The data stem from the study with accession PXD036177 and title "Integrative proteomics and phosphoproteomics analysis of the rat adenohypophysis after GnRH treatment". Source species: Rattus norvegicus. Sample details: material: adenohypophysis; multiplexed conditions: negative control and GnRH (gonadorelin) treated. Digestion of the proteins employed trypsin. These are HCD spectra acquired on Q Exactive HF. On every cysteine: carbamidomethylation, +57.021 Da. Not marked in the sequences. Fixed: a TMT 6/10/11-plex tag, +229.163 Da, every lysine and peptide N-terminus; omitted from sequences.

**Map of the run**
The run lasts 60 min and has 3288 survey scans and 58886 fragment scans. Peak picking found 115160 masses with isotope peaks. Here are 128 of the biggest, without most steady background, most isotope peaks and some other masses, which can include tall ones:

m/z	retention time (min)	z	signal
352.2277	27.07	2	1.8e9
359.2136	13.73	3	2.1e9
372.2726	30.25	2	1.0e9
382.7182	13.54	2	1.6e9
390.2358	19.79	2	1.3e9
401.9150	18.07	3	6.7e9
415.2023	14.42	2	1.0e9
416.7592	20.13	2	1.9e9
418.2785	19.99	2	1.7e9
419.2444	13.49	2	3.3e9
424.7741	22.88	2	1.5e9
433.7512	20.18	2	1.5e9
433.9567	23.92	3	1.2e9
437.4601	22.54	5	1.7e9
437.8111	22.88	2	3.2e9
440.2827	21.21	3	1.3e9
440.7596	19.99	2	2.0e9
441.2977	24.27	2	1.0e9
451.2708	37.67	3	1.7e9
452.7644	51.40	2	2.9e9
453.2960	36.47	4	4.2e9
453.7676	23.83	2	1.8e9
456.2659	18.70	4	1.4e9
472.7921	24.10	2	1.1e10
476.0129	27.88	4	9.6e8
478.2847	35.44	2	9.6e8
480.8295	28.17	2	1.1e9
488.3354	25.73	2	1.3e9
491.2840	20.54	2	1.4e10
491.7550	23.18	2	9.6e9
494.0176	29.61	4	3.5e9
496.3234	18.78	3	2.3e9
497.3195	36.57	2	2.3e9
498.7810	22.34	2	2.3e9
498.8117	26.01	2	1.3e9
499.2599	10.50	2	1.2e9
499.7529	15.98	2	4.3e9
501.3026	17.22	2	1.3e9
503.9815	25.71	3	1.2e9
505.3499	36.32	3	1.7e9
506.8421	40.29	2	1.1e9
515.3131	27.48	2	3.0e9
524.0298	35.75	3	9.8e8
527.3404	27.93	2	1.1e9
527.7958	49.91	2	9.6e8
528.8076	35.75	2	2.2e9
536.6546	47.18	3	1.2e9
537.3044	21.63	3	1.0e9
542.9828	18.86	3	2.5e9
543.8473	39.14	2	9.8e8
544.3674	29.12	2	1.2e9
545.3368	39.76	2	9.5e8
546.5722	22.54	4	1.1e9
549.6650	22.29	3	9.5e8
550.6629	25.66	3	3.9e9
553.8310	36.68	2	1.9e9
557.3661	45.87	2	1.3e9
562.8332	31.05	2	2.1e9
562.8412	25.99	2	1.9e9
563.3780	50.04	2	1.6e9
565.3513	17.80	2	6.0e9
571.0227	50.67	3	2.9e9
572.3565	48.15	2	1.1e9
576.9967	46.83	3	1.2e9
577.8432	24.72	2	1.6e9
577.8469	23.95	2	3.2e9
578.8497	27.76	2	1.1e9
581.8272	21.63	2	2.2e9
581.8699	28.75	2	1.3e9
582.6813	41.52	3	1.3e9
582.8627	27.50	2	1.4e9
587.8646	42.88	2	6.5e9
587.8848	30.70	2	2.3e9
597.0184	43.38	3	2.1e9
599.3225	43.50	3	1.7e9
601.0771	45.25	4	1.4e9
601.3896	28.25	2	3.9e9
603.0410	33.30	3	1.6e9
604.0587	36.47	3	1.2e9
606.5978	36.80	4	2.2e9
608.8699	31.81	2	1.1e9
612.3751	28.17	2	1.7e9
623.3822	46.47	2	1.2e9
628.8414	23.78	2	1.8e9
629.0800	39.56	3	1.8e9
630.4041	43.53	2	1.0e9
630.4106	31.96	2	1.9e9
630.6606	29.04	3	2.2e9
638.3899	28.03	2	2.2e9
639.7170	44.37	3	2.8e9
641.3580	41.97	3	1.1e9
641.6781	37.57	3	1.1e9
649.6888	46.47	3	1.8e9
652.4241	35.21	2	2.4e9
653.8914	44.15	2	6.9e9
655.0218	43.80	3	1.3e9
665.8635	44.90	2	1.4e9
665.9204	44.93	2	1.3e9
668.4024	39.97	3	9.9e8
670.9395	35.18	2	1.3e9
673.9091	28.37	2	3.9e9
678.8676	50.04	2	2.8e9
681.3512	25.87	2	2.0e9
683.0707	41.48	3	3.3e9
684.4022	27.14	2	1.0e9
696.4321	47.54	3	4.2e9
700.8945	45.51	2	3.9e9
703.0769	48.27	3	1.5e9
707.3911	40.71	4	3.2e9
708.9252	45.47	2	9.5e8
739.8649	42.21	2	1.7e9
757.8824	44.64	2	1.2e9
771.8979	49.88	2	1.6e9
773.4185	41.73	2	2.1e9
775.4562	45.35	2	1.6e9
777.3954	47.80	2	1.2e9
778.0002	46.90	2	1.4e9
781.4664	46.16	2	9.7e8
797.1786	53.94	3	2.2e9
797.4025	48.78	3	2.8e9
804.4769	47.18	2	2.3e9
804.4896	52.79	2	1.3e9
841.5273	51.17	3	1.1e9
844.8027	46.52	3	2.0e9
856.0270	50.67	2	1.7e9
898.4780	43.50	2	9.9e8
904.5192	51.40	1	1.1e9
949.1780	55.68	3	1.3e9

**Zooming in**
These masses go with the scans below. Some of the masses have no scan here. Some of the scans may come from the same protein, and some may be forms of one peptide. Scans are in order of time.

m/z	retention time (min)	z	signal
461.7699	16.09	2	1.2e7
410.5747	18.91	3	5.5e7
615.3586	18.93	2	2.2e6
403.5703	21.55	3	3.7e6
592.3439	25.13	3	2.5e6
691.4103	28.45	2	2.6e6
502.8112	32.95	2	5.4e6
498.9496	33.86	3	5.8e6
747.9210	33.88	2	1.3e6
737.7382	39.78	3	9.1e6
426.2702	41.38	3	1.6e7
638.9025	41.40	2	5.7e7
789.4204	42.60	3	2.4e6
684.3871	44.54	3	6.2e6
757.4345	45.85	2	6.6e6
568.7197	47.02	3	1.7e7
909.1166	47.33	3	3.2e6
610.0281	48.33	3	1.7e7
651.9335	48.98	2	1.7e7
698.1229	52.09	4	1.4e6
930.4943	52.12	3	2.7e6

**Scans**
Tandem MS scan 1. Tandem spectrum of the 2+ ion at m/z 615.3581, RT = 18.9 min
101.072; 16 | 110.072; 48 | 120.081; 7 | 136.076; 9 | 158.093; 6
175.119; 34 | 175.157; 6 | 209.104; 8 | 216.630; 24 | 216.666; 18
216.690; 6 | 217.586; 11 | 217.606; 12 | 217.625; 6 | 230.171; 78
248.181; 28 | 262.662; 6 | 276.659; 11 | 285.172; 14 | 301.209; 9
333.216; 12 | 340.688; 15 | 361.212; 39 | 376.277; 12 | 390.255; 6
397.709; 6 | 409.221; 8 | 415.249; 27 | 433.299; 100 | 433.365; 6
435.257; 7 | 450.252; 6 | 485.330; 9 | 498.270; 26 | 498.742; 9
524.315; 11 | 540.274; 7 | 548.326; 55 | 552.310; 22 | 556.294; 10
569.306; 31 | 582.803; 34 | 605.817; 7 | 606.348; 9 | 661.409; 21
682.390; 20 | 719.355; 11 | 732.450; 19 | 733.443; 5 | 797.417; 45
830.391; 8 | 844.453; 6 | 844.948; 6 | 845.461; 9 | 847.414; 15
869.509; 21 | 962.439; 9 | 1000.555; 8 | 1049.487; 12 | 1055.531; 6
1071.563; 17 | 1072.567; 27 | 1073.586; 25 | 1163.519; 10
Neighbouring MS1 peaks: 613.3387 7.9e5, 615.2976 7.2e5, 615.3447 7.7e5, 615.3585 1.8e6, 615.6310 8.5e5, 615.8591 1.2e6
Matched peaks: 376.277 y1 +K, 661.409 y4 +EGV, 732.450 y5 +A, 869.509 y6 +H, 435.257 y6²⁺, 361.212 b1 +M, 498.270 b2 +H, 569.306 b3 +A, 333.216 a1, 606.348 prec-H2O²⁺, 110.072 imm. H, 230.171 intact tag
Peptide matches:
1. MHAEGVK (probable, 90%)

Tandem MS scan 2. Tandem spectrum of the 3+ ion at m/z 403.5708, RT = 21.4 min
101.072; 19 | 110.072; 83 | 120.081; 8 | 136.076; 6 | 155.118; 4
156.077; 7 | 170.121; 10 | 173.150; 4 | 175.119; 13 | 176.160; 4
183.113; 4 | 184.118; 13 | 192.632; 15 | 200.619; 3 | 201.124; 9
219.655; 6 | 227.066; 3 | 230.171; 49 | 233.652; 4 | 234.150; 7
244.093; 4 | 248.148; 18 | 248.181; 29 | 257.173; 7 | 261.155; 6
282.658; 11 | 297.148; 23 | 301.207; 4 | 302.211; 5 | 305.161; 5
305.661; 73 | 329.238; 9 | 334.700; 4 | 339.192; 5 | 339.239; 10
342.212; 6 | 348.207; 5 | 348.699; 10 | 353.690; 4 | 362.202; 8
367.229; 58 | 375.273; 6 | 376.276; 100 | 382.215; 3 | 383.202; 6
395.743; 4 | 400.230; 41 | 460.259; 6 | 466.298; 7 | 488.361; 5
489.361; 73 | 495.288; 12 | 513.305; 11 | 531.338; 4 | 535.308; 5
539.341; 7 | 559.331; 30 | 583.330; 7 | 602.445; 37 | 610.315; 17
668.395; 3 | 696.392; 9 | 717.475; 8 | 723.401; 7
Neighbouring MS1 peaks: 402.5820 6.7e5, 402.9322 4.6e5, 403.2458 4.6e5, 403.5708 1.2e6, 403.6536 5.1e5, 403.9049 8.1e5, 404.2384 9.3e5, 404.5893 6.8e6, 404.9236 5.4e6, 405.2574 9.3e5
Matched peaks: 175.119 y1 +R, 400.230 y4 +PGA, 200.619 y4²⁺, 460.259 b2 +ET, 559.331 b3 +V, 696.392 b4 +H, 348.699 b4²⁺, 383.202 y4-NH3, 531.338 a3, 668.395 a4, 110.072 imm. H, 230.171 intact tag
Peptide matches:
1. ETVHIPGAR (probable, 95%)

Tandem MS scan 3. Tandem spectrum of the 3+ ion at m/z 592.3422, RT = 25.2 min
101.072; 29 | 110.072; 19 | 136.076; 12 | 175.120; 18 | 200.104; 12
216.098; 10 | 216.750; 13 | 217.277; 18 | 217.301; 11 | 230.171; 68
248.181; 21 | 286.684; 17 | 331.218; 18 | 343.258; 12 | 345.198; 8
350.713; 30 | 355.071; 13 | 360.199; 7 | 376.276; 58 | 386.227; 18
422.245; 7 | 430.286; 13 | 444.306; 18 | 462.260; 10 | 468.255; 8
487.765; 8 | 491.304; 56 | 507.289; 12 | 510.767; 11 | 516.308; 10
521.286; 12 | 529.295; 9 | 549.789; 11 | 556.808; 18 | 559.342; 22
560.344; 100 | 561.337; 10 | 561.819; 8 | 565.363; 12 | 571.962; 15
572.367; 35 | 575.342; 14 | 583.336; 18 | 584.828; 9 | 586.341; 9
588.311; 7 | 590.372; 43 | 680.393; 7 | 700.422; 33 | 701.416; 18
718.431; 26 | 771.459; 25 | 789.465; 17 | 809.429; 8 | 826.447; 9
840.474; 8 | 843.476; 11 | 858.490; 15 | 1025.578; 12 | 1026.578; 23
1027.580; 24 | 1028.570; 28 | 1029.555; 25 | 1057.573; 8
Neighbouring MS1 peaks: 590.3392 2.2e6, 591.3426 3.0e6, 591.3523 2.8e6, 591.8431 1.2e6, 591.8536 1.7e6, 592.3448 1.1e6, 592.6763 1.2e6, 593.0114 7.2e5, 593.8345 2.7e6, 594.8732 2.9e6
Matched peaks: 376.276 y1 +K, 491.304 y2 +D, 590.372 y3 +V, 718.431 y4 +Q, 789.465 y5 +A, 331.218 b1 +T, 444.306 b2 +L, 572.367 b3 +Q, 700.422 b4 +Q, 771.459 b5 +A, 858.490 b6 +S, 286.684 y3-H2O²⁺, 350.713 y4-H2O²⁺, 529.295 y8-H2O²⁺, 840.474 b6-H2O, 586.341 prec-H2O³⁺, 101.072 imm. Q, 230.171 intact tag
Peptide matches:
1. TLQQASQAQVDK (secure, 99%)

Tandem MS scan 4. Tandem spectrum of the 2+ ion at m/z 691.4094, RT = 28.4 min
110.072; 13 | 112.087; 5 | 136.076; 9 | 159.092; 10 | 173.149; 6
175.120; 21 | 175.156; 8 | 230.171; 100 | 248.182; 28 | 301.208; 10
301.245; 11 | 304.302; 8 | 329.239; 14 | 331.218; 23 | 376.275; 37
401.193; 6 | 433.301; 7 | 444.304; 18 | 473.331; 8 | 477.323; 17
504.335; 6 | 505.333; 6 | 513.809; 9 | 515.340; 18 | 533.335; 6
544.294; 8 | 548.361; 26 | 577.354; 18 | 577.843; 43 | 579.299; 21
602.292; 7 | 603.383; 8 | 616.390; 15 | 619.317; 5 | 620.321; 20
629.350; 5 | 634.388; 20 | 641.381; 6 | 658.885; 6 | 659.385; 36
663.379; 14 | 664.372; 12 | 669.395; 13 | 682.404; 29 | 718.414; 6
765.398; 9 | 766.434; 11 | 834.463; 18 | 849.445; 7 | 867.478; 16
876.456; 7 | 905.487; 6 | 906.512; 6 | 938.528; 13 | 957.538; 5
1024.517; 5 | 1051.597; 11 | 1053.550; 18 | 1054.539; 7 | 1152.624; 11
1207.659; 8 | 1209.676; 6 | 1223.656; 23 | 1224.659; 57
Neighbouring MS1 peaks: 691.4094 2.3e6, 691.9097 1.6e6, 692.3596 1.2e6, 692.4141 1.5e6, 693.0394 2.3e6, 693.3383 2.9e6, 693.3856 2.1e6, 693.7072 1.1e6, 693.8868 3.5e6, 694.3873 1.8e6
Matched peaks: 376.275 y1 +K, 477.323 y2 +T, 548.361 y3 +A, 766.434 y4 +W[Dioxidation], 867.478 y5 +T, 938.528 y6 +A, 1051.597 y7 +L, 331.218 b1 +T, 444.304 b2 +L, 515.340 b3 +A, 616.390 b4 +T, 834.463 b5 +W[Dioxidation], 905.487 b6 +A, 682.404 prec-H2O²⁺, 159.092 imm. W, 230.171 intact tag
Peptide matches:
1. TLATW[Dioxidation]ATK (probable, 90%)

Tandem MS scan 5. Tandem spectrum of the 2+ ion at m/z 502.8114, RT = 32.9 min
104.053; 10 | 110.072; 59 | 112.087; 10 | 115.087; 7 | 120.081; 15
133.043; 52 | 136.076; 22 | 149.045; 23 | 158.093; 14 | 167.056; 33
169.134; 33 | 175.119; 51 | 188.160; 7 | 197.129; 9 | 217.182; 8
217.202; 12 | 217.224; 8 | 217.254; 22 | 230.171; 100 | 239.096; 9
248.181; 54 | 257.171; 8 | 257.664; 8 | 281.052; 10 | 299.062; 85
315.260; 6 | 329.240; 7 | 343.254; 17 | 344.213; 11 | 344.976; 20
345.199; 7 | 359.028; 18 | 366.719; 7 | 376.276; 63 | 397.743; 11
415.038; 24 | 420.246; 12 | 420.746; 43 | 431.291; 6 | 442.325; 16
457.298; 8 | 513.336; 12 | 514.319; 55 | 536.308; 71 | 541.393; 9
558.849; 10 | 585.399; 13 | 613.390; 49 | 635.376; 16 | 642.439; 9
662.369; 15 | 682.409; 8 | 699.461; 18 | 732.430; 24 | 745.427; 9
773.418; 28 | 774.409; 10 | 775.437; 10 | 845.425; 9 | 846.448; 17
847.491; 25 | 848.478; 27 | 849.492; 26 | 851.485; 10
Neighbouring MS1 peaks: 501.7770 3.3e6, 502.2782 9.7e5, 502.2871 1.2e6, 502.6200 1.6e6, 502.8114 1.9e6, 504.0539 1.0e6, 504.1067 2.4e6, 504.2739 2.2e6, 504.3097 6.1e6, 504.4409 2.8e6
Matched peaks: 175.119 y1 +R, 662.369 y6, 343.254 b1 +L, 442.325 b2 +V, 541.393 b3 +V, 642.439 b4 +T, 699.461 b5 +G, 158.093 y1-NH3, 315.260 a1, 104.053 imm. M, 112.087 imm. R-NH3, 230.171 intact tag
Peptide matches:
1. LVVTGMR (probable, 90%)

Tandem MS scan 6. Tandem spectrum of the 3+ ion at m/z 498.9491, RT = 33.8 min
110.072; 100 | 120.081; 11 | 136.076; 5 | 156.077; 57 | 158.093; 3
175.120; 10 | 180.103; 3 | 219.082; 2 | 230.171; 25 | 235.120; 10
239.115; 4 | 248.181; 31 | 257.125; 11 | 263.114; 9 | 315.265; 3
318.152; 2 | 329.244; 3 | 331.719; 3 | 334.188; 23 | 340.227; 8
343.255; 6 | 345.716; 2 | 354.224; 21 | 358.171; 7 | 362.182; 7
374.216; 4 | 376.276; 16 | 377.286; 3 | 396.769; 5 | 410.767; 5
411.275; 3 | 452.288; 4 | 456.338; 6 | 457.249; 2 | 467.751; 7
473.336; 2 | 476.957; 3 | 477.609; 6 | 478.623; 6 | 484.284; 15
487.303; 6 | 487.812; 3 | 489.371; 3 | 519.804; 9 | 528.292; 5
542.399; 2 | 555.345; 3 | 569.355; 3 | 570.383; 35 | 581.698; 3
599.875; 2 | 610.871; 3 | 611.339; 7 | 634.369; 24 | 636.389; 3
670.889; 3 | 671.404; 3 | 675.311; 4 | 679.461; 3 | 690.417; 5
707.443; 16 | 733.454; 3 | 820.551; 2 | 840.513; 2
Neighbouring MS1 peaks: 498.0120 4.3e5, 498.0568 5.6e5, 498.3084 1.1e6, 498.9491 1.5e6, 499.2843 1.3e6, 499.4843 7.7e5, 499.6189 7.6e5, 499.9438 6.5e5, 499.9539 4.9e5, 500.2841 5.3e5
Matched peaks: 156.077 y1 +H, 257.125 y2 +T, 358.171 y3 +T, 675.311 y6 +M[Oxidation]AV, 343.255 b1 +I, 456.338 b2 +L, 570.383 b3 +N, 707.443 b4 +H, 354.224 b4²⁺, 410.767 b5²⁺ +I, 484.284 b6²⁺ +M[Oxidation], 519.804 b7²⁺ +A, 239.115 y2-H2O, 690.417 b4-NH3, 219.082 internal M[Oxidation]A, 110.072 imm. H, 230.171 intact tag
Peptide matches:
1. ILNHIM[Oxidation]AVTTH (secure, 99%)

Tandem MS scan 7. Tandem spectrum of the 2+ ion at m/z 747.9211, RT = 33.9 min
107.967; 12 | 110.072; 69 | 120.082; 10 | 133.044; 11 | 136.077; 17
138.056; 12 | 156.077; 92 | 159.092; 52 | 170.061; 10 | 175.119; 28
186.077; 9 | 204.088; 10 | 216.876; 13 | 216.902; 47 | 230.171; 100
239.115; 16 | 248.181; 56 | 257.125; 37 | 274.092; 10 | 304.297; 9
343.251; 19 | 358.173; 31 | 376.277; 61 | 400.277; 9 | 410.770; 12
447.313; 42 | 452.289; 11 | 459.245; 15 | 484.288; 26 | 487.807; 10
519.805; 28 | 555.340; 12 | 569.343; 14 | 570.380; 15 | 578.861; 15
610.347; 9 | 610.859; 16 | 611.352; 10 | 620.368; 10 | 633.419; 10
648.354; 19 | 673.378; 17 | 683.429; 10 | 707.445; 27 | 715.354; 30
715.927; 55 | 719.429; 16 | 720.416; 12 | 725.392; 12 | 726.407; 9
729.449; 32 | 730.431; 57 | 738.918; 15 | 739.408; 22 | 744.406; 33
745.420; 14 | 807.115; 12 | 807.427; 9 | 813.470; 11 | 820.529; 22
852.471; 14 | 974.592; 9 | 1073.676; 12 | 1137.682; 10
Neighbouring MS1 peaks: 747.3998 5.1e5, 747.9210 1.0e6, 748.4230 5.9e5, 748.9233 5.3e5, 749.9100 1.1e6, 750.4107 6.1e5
The same neutral mass as scan 6, in a different charge state and at about the same time. Shared peaks include scan 6's b3, b4, b5²⁺, b6²⁺, b7²⁺, y1, y2 and y3.
Matched peaks: 156.077 y1 +H, 257.125 y2 +T, 358.173 y3 +T, 343.251 b1 +I, 570.380 b3 +LN, 707.445 b4 +H, 820.529 b5 +I, 410.770 b5²⁺, 484.288 b6²⁺ +M[Oxidation], 519.805 b7²⁺ +A, 1137.682 b8 +V, 569.343 b8²⁺, 239.115 y2-H2O, 1073.676 b8-CH4SO, 610.859 b9-H2O²⁺, 611.352 b9-NH3²⁺, 715.927 prec-CH4SO²⁺, 738.918 prec-H2O²⁺, 739.408 prec-NH3²⁺, 110.072 imm. H, 230.171 intact tag
Peptide matches:
1. ILNHIM[Oxidation]AVTTH (secure, 99%)

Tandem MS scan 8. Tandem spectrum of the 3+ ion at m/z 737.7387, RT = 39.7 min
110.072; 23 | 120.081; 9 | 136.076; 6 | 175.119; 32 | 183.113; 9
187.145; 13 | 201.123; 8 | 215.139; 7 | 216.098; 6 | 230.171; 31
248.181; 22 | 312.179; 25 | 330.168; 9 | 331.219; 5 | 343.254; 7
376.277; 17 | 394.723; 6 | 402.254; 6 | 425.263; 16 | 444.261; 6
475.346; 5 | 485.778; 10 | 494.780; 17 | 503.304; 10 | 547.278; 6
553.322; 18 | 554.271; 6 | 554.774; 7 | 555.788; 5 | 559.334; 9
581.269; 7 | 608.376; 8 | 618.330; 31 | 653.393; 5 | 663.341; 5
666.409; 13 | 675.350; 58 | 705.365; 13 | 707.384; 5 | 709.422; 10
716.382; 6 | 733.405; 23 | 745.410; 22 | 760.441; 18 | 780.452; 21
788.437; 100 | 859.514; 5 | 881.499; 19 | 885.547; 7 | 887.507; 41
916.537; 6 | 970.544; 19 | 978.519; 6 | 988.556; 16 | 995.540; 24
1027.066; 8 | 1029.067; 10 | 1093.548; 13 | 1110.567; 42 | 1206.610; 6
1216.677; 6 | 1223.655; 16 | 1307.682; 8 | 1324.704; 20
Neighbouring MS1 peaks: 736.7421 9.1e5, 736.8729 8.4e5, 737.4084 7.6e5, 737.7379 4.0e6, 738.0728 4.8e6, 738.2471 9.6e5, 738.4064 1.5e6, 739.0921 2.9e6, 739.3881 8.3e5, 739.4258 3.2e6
Matched peaks: 175.119 y1 +R, 312.179 y2 +H, 425.263 y3 +I, 553.322 y4 +Q, 666.409 y5 +L, 780.452 y6 +N, 881.499 y7 +T, 995.540 y8 +N, 1110.567 y9 +D, 555.788 y9²⁺, 1223.655 y10 +L, 1324.704 y11 +T, 331.219 b1 +T, 402.254 b2 +A, 503.304 b3 +T, 618.330 b4 +N[Deamidated], 675.350 b5 +G, 788.437 b6 +L, 887.507 b7 +V, 988.556 b8 +T, 1216.677 b10 +LD, 978.519 y8-NH3, 1093.548 y9-NH3, 547.278 y9-NH3²⁺, 1307.682 y11-NH3, 970.544 b8-H2O, 760.441 a6, 859.514 a7, 183.113 internal VT-H2O, 187.145 internal TL-CO, 201.123 internal VT, 215.139 internal TL, 216.098 internal NT, 330.168 internal TLD, 110.072 imm. H, 230.171 intact tag
Peptide matches:
1. TATN[Deamidated]GLVTLDNTNLQIHR (secure, 99%)

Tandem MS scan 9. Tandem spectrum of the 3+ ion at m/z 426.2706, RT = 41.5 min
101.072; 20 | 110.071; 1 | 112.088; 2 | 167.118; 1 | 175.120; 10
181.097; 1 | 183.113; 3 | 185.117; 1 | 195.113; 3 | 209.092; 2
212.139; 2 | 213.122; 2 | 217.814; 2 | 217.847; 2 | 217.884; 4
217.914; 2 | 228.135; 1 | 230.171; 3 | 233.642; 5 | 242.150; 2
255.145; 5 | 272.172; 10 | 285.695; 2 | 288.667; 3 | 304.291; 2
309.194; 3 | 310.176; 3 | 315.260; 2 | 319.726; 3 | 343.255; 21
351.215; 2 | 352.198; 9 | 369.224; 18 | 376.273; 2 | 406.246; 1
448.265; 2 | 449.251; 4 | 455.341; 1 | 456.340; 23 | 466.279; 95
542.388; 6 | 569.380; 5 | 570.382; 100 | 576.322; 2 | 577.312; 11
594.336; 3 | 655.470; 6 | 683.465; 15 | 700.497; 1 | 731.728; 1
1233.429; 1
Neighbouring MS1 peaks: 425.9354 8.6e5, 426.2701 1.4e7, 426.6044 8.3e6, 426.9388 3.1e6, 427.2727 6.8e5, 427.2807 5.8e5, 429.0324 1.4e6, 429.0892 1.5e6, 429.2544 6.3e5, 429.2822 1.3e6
Matched peaks: 175.120 y1 +R, 272.172 y2 +P, 369.224 y3 +P, 185.117 y3²⁺, 466.279 y4 +P, 233.642 y4²⁺, 594.336 y5 +Q, 343.255 b1 +L, 456.340 b2 +L, 570.382 b3 +N, 683.465 b4 +I, 255.145 y2-NH3, 351.215 y3-H2O, 352.198 y3-NH3, 448.265 y4-H2O, 449.251 y4-NH3, 577.312 y5-NH3, 315.260 a1, 542.388 a3, 655.470 a4, 167.118 internal PP-CO, 195.113 internal PP, 228.135 internal LN, 242.150 internal IQ, 101.072 imm. Q, 112.088 imm. R-NH3, 230.171 intact tag
Peptide matches:
1. LLNIQPPPR (secure, 99%)

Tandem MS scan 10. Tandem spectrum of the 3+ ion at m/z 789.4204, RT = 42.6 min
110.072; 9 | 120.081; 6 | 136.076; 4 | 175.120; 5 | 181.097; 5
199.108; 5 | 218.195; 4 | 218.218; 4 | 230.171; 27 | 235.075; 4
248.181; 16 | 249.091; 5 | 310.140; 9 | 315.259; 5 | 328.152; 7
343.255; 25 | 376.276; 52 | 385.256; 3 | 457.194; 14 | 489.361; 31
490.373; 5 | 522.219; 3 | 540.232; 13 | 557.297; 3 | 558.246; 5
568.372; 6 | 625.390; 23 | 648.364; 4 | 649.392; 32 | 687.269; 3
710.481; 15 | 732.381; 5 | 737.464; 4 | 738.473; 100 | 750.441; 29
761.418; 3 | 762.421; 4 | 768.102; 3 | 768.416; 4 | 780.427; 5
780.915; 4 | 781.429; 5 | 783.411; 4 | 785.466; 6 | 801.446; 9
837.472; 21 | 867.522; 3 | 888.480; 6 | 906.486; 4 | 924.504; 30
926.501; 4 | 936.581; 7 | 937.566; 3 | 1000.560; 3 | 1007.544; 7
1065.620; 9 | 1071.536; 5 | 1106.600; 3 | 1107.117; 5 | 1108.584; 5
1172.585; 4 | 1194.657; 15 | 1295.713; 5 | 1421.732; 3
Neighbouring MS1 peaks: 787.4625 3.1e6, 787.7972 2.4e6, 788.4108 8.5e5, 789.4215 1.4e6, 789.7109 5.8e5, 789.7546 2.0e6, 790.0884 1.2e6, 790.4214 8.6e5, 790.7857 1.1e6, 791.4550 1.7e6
Matched peaks: 376.276 y1 +K, 489.361 y2 +L, 649.392 y3 +C, 750.441 y4 +T, 837.472 y5 +S, 924.504 y6 +S, 1071.536 y7 +M[Oxidation], 1172.585 y8 +T, 343.255 b1 +L, 568.372 b3 +PQ, 625.390 b4 +G, 738.473 b5 +L, 936.581 b7 +PT, 1065.620 b8 +E, 1194.657 b9 +E, 1295.713 b10 +T, 906.486 y6-H2O, 1007.544 y7-CH4SO, 1108.584 y8-CH4SO, 315.259 a1, 710.481 a5, 783.411 prec-H2O³⁺, 181.097 internal PT-H2O, 199.108 internal PT, 235.075 internal M[Oxidation]S, 249.091 internal TM[Oxidation], 310.140 internal PTE-H2O, 328.152 internal PTE, 457.194 internal PTEE, 558.246 internal PTEET, 230.171 intact tag
Peptide matches:
1. LPQGLPTEETM[Oxidation]SSTCLK (secure, 99%)

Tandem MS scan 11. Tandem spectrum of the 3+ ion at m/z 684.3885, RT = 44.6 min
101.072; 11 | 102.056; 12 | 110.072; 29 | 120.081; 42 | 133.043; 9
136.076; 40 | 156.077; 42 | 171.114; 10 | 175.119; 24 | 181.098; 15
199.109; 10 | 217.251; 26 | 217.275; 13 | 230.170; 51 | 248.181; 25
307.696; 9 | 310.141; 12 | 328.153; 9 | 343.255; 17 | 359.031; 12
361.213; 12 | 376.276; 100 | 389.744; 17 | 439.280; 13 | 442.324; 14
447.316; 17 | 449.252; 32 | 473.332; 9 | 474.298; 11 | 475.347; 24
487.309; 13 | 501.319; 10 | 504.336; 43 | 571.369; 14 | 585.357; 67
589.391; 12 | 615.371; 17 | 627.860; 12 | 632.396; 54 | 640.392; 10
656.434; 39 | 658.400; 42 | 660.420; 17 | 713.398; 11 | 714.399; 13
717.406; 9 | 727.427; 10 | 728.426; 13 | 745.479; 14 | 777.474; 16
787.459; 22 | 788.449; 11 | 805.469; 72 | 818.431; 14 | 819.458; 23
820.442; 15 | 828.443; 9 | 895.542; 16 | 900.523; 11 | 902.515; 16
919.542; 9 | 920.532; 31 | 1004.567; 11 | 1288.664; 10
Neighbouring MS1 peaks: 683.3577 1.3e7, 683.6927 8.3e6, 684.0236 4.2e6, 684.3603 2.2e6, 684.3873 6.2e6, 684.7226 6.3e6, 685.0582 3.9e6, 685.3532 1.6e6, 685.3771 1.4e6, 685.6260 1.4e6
Matched peaks: 376.276 y1 +K, 504.336 y2 +Q, 632.396 y3 +Q, 745.479 y4 +I, 919.542 y6 +SS, 442.324 b2 +VL, 571.369 b3 +E, 658.400 b4 +S, 805.469 b5 +F, 902.515 b6 +P, 487.309 y2-NH3, 615.371 y3-NH3, 640.392 b4-H2O, 787.459 b5-H2O, 1288.664 b10-H2O, 777.474 a5, 310.141 internal PTE-H2O, 328.153 internal PTE, 101.072 imm. Q, 102.056 imm. E, 120.081 imm. F, 230.170 intact tag
Peptide matches:
1. VLESFPTESSIQQK (secure, 98%)

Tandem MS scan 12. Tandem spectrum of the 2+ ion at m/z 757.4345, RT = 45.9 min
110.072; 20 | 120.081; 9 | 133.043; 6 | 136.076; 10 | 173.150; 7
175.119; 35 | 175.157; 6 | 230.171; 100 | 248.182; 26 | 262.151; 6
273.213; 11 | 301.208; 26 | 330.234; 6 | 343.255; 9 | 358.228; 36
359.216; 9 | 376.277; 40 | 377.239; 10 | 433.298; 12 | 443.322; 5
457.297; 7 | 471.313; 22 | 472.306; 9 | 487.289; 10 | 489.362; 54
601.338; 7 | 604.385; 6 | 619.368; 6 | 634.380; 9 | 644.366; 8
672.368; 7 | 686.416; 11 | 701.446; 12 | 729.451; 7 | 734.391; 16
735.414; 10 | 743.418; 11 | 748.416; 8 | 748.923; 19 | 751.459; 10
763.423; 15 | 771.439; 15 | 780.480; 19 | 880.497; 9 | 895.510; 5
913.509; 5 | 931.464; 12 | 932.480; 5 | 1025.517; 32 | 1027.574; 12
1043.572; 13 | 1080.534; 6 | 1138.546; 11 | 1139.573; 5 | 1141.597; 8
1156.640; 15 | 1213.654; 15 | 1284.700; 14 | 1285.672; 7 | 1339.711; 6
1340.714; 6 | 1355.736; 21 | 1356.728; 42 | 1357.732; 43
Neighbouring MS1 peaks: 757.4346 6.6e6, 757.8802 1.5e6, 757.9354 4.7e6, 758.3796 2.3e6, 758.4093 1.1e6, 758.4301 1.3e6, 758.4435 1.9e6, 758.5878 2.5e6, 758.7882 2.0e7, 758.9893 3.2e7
Matched peaks: 175.119 y1 +R, 743.418 y6, 1027.574 y9 +NAV, 1213.654 y10 +W, 301.208 b1 +A, 487.289 b2 +W, 601.338 b3 +N, 672.368 b4 +A, 771.439 b5 +V, 931.464 b6 +C, 1141.597 b8 +PL, 273.213 a1, 748.416 prec-H2O²⁺, 748.923 prec-NH3²⁺, 133.043 imm. C(cam), 230.171 intact tag
Peptide matches:
1. AWNAVCPLVVR (probable, 90%)
Another precursor seems to contribute: QLYEFDIK (2+), giving 376.277 y1, 471.313 b2, 489.362 y2, 604.385 y3, 634.380 b3, 751.459 y4, 763.423 b4, 880.497 y5, 1025.517 b6

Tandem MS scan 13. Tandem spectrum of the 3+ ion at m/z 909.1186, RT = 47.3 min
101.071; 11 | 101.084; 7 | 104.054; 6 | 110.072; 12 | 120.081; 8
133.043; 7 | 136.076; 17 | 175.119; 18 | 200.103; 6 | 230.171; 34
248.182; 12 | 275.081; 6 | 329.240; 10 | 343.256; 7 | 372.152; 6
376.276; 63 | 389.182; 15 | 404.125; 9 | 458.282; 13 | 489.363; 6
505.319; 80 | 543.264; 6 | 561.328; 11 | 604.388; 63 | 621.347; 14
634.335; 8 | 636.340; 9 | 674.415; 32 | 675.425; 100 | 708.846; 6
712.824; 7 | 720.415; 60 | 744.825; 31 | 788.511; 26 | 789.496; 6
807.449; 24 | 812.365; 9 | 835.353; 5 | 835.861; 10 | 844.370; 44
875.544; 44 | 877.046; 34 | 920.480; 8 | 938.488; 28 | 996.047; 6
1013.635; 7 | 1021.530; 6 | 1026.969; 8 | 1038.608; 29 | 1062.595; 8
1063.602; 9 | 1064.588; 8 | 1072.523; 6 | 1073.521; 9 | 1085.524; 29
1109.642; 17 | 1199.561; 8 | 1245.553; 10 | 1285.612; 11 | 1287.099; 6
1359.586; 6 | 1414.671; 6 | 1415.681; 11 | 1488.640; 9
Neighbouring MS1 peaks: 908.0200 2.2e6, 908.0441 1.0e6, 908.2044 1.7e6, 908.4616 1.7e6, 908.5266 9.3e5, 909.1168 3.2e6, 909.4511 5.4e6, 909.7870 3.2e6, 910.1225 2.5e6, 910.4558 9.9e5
Matched peaks: 376.276 y1 +K, 505.319 y2 +E, 604.388 y3 +V, 675.425 y4 +A, 788.511 y5 +L, 875.544 y6 +S, 1038.608 y7 +Y, 1109.642 y8 +A, 343.256 b1 +L, 458.282 b2 +D, 621.347 b3 +Y, 720.415 b4 +V, 807.449 b5 +S, 938.488 b6 +M, 1085.524 b7 +M[Oxidation], 1245.553 b8 +C, 1359.586 b9 +N, 1488.640 b10 +E, 920.480 b6-H2O, 1021.530 b7-CH4SO, 200.103 internal QA, 275.081 internal CN, 372.152 internal NEQ, 404.125 internal CNE, 101.071 imm. Q, 104.054 imm. M, 133.043 imm. C(cam), 136.076 imm. Y, 230.171 intact tag
Peptide matches:
1. LDYVSMM[Oxidation]CNEQAYSLAVEK (secure, 99%)

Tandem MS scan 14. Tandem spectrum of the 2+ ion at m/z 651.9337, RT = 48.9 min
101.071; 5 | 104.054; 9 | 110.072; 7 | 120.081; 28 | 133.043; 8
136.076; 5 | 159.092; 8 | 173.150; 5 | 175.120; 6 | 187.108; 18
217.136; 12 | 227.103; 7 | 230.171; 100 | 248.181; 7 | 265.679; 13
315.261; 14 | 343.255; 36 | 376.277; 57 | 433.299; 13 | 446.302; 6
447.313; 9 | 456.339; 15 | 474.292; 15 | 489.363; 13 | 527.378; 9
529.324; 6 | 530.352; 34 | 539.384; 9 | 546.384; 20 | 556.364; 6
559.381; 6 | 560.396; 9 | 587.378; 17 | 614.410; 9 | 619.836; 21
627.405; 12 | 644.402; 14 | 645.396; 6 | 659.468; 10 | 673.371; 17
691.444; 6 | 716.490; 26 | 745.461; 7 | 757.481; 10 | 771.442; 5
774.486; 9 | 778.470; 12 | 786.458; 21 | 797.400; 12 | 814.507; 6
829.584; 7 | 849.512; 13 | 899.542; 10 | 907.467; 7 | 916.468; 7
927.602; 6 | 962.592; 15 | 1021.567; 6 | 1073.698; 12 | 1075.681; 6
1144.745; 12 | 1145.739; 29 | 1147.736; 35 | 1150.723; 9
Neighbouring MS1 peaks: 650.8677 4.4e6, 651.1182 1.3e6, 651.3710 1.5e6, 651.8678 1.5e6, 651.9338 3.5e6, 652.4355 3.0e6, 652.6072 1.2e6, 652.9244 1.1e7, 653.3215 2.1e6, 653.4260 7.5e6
Matched peaks: 376.277 y1 +K, 489.363 y2 +L, 546.384 y3 +G, 659.468 y4 +I, 716.490 y5 +G, 829.584 y6 +L, 474.292 b2 +PF, 587.378 b3 +L, 644.402 b4 +G, 757.481 b5 +I, 814.507 b6 +G, 927.602 b7 +L, 446.302 a2, 559.381 a3, 120.081 imm. F, 230.171 intact tag
Peptide matches:
1. PFLGIGLK (secure, 99%)

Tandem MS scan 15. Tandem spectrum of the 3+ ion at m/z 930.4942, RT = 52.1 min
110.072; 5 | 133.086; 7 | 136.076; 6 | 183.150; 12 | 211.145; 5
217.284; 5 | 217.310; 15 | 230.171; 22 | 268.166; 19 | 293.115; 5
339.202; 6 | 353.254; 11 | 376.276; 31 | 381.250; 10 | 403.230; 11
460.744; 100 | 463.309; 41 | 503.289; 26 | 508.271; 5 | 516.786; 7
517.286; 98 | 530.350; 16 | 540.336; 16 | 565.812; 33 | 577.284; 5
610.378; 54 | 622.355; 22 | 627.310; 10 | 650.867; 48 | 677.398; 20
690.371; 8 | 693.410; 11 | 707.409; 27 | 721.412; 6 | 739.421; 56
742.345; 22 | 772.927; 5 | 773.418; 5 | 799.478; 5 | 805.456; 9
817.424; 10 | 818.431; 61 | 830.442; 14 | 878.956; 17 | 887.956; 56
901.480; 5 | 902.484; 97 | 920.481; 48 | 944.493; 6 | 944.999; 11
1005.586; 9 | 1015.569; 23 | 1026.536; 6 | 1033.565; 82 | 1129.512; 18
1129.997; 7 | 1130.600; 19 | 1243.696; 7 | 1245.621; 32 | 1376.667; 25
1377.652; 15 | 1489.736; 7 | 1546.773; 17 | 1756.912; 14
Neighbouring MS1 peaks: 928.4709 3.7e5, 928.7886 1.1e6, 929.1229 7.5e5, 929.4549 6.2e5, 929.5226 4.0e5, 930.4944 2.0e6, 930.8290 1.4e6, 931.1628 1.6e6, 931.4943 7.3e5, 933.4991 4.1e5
Matched peaks: 376.276 y1 +K, 463.309 y2 +S, 610.378 y3 +F, 739.421 y4 +E, 902.484 y5 +Y, 1015.569 y6 +I, 1245.621 y8 +DD, 1376.667 y9 +M, 1489.736 y10 +L, 1546.773 y11 +G, 1756.912 y13 +PL, 878.956 y13²⁺, 540.336 b4, 677.398 b5 +H, 339.202 b5²⁺, 805.456 b6 +Q, 403.230 b6²⁺, 920.481 b7 +D, 460.744 b7²⁺, 1033.565 b8 +L, 517.286 b8²⁺, 565.812 b9²⁺ +P, 1243.696 b10 +L, 622.355 b10²⁺, 650.867 b11²⁺ +G, 707.409 b12²⁺ +L, 772.927 b13²⁺ +M, 830.442 b14²⁺ +D, 887.956 b15²⁺ +D, 944.493 b16²⁺ +I, 721.412 y4-H2O, 183.150 internal LP-CO, 211.145 internal LP, 268.166 internal PLG, 293.115 internal YE, 381.250 internal LPLG, 110.072 imm. H, 136.076 imm. Y, 230.171 intact tag, 944.999 b16²⁺ M+1
Peptide matches:
1. PGGVHQDLPLGLMDDIYEFSK (secure, 99%)

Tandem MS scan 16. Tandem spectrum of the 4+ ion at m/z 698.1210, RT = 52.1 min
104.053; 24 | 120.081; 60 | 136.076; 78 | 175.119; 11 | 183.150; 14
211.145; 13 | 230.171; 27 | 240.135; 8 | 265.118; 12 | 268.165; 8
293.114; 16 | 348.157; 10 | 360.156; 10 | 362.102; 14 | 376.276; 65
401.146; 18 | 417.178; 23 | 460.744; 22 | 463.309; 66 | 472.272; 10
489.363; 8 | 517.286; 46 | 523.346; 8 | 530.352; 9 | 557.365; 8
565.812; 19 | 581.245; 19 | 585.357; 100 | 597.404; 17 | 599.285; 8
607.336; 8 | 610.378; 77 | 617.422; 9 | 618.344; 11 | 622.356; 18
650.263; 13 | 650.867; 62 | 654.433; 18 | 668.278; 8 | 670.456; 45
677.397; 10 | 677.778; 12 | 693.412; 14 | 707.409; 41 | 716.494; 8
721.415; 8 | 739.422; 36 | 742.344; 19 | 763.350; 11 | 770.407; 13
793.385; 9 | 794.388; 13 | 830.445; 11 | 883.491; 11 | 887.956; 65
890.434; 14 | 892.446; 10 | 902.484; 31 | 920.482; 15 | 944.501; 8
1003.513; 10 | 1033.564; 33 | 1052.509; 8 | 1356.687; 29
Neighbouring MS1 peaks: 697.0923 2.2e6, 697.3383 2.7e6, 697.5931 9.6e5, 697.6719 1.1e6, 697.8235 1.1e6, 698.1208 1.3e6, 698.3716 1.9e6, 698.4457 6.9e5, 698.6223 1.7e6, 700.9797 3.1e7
Same neutral mass as scan 15, in a different charge state and at about the same time. Shared peaks include scan 15's b14²⁺, b15²⁺, b16²⁺, y1, y2, y3, y4 and y5.
Matched peaks: 376.276 y1 +K, 463.309 y2 +S, 610.378 y3 +F, 739.422 y4 +E, 902.484 y5 +Y, 677.397 b5, 920.482 b7 +QD, 460.744 b7²⁺, 1033.564 b8 +L, 517.286 b8²⁺, 565.812 b9²⁺ +P, 622.356 b10²⁺ +L, 650.867 b11²⁺ +G, 707.409 b12²⁺ +L, 830.445 b14²⁺ +MD, 887.956 b15²⁺ +D, 944.501 b16²⁺ +I, 721.415 y4-H2O, 183.150 internal LP-CO, 211.145 internal LP, 265.118 internal YE-CO, 268.165 internal PLG, 293.114 internal YE, 362.102 internal MDD, 104.053 imm. M, 120.081 imm. F, 136.076 imm. Y, 230.171 intact tag
Peptide matches:
1. PGGVHQDLPLGLMDDIYEFSK (secure, 99%)

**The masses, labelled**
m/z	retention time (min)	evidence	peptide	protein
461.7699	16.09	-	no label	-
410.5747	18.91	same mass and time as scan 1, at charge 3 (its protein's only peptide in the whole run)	MHAEGVK	Tmprss9l1 (rests on one peptide)
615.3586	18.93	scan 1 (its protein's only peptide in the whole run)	MHAEGVK	Tmprss9l1 (rests on one peptide)
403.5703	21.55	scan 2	ETVHIPGAR	Hectd4
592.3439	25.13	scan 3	TLQQASQAQVDK	Kpnb1
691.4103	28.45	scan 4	TLATW[Dioxidation]ATK	Kpnb1
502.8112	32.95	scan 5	LVVTGMR	Zyg11b
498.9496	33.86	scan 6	ILNHIM[Oxidation]AVTTH	Ndufs2
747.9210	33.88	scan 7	ILNHIM[Oxidation]AVTTH	Ndufs2
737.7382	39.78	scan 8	TATN[Deamidated]GLVTLDNTNLQIHR	Hectd4
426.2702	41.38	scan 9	LLNIQPPPR	Ndufs2
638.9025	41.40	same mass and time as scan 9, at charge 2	LLNIQPPPR	Ndufs2
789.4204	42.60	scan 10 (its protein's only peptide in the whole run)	LPQGLPTEETM[Oxidation]SSTCLK	Mrpl30 (rests on one peptide)
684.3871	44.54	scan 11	VLESFPTESSIQQK	Zyg11b
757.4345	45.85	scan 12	AWNAVCPLVVR	a variant or close relative of Cyrib
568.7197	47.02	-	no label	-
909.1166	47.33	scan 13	LDYVSMM[Oxidation]CNEQAYSLAVEK	Ndufs2
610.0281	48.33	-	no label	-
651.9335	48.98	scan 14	PFLGIGLK	Kpnb1
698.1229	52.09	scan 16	PGGVHQDLPLGLMDDIYEFSK	Ndufs2
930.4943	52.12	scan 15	PGGVHQDLPLGLMDDIYEFSK	Ndufs2

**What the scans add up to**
- Scans 2 and 8: 2 peptides of HECT domain E3 ubiquitin protein ligase 4 (Hectd4, A0A8I5ZZM0). These scans cover residues 1167-1175 and 2928-2945 of its 4506 residues.
- Scans 3, 4 and 14: 3 peptides of Importin subunit beta-1 (Kpnb1, P52296). These scans cover residues 651-658, 737-748 and 859-866 of its 875 residues.
- Scans 5 and 11: 2 peptides of Zyg-11 family member B, cell cycle regulator (Zyg11b, F1M8P2). These scans cover residues 365-371 and 547-560 of its 744 residues.
- Scans 6, 7, 9, 13, 15 and 16: 4 peptides of NADH dehydrogenase [ubiquinone] iron-sulfur protein 2, mitochondrial (Ndufs2, Q641Y2). These scans cover residues 139-166, 180-190 and 229-249 of its 463 residues.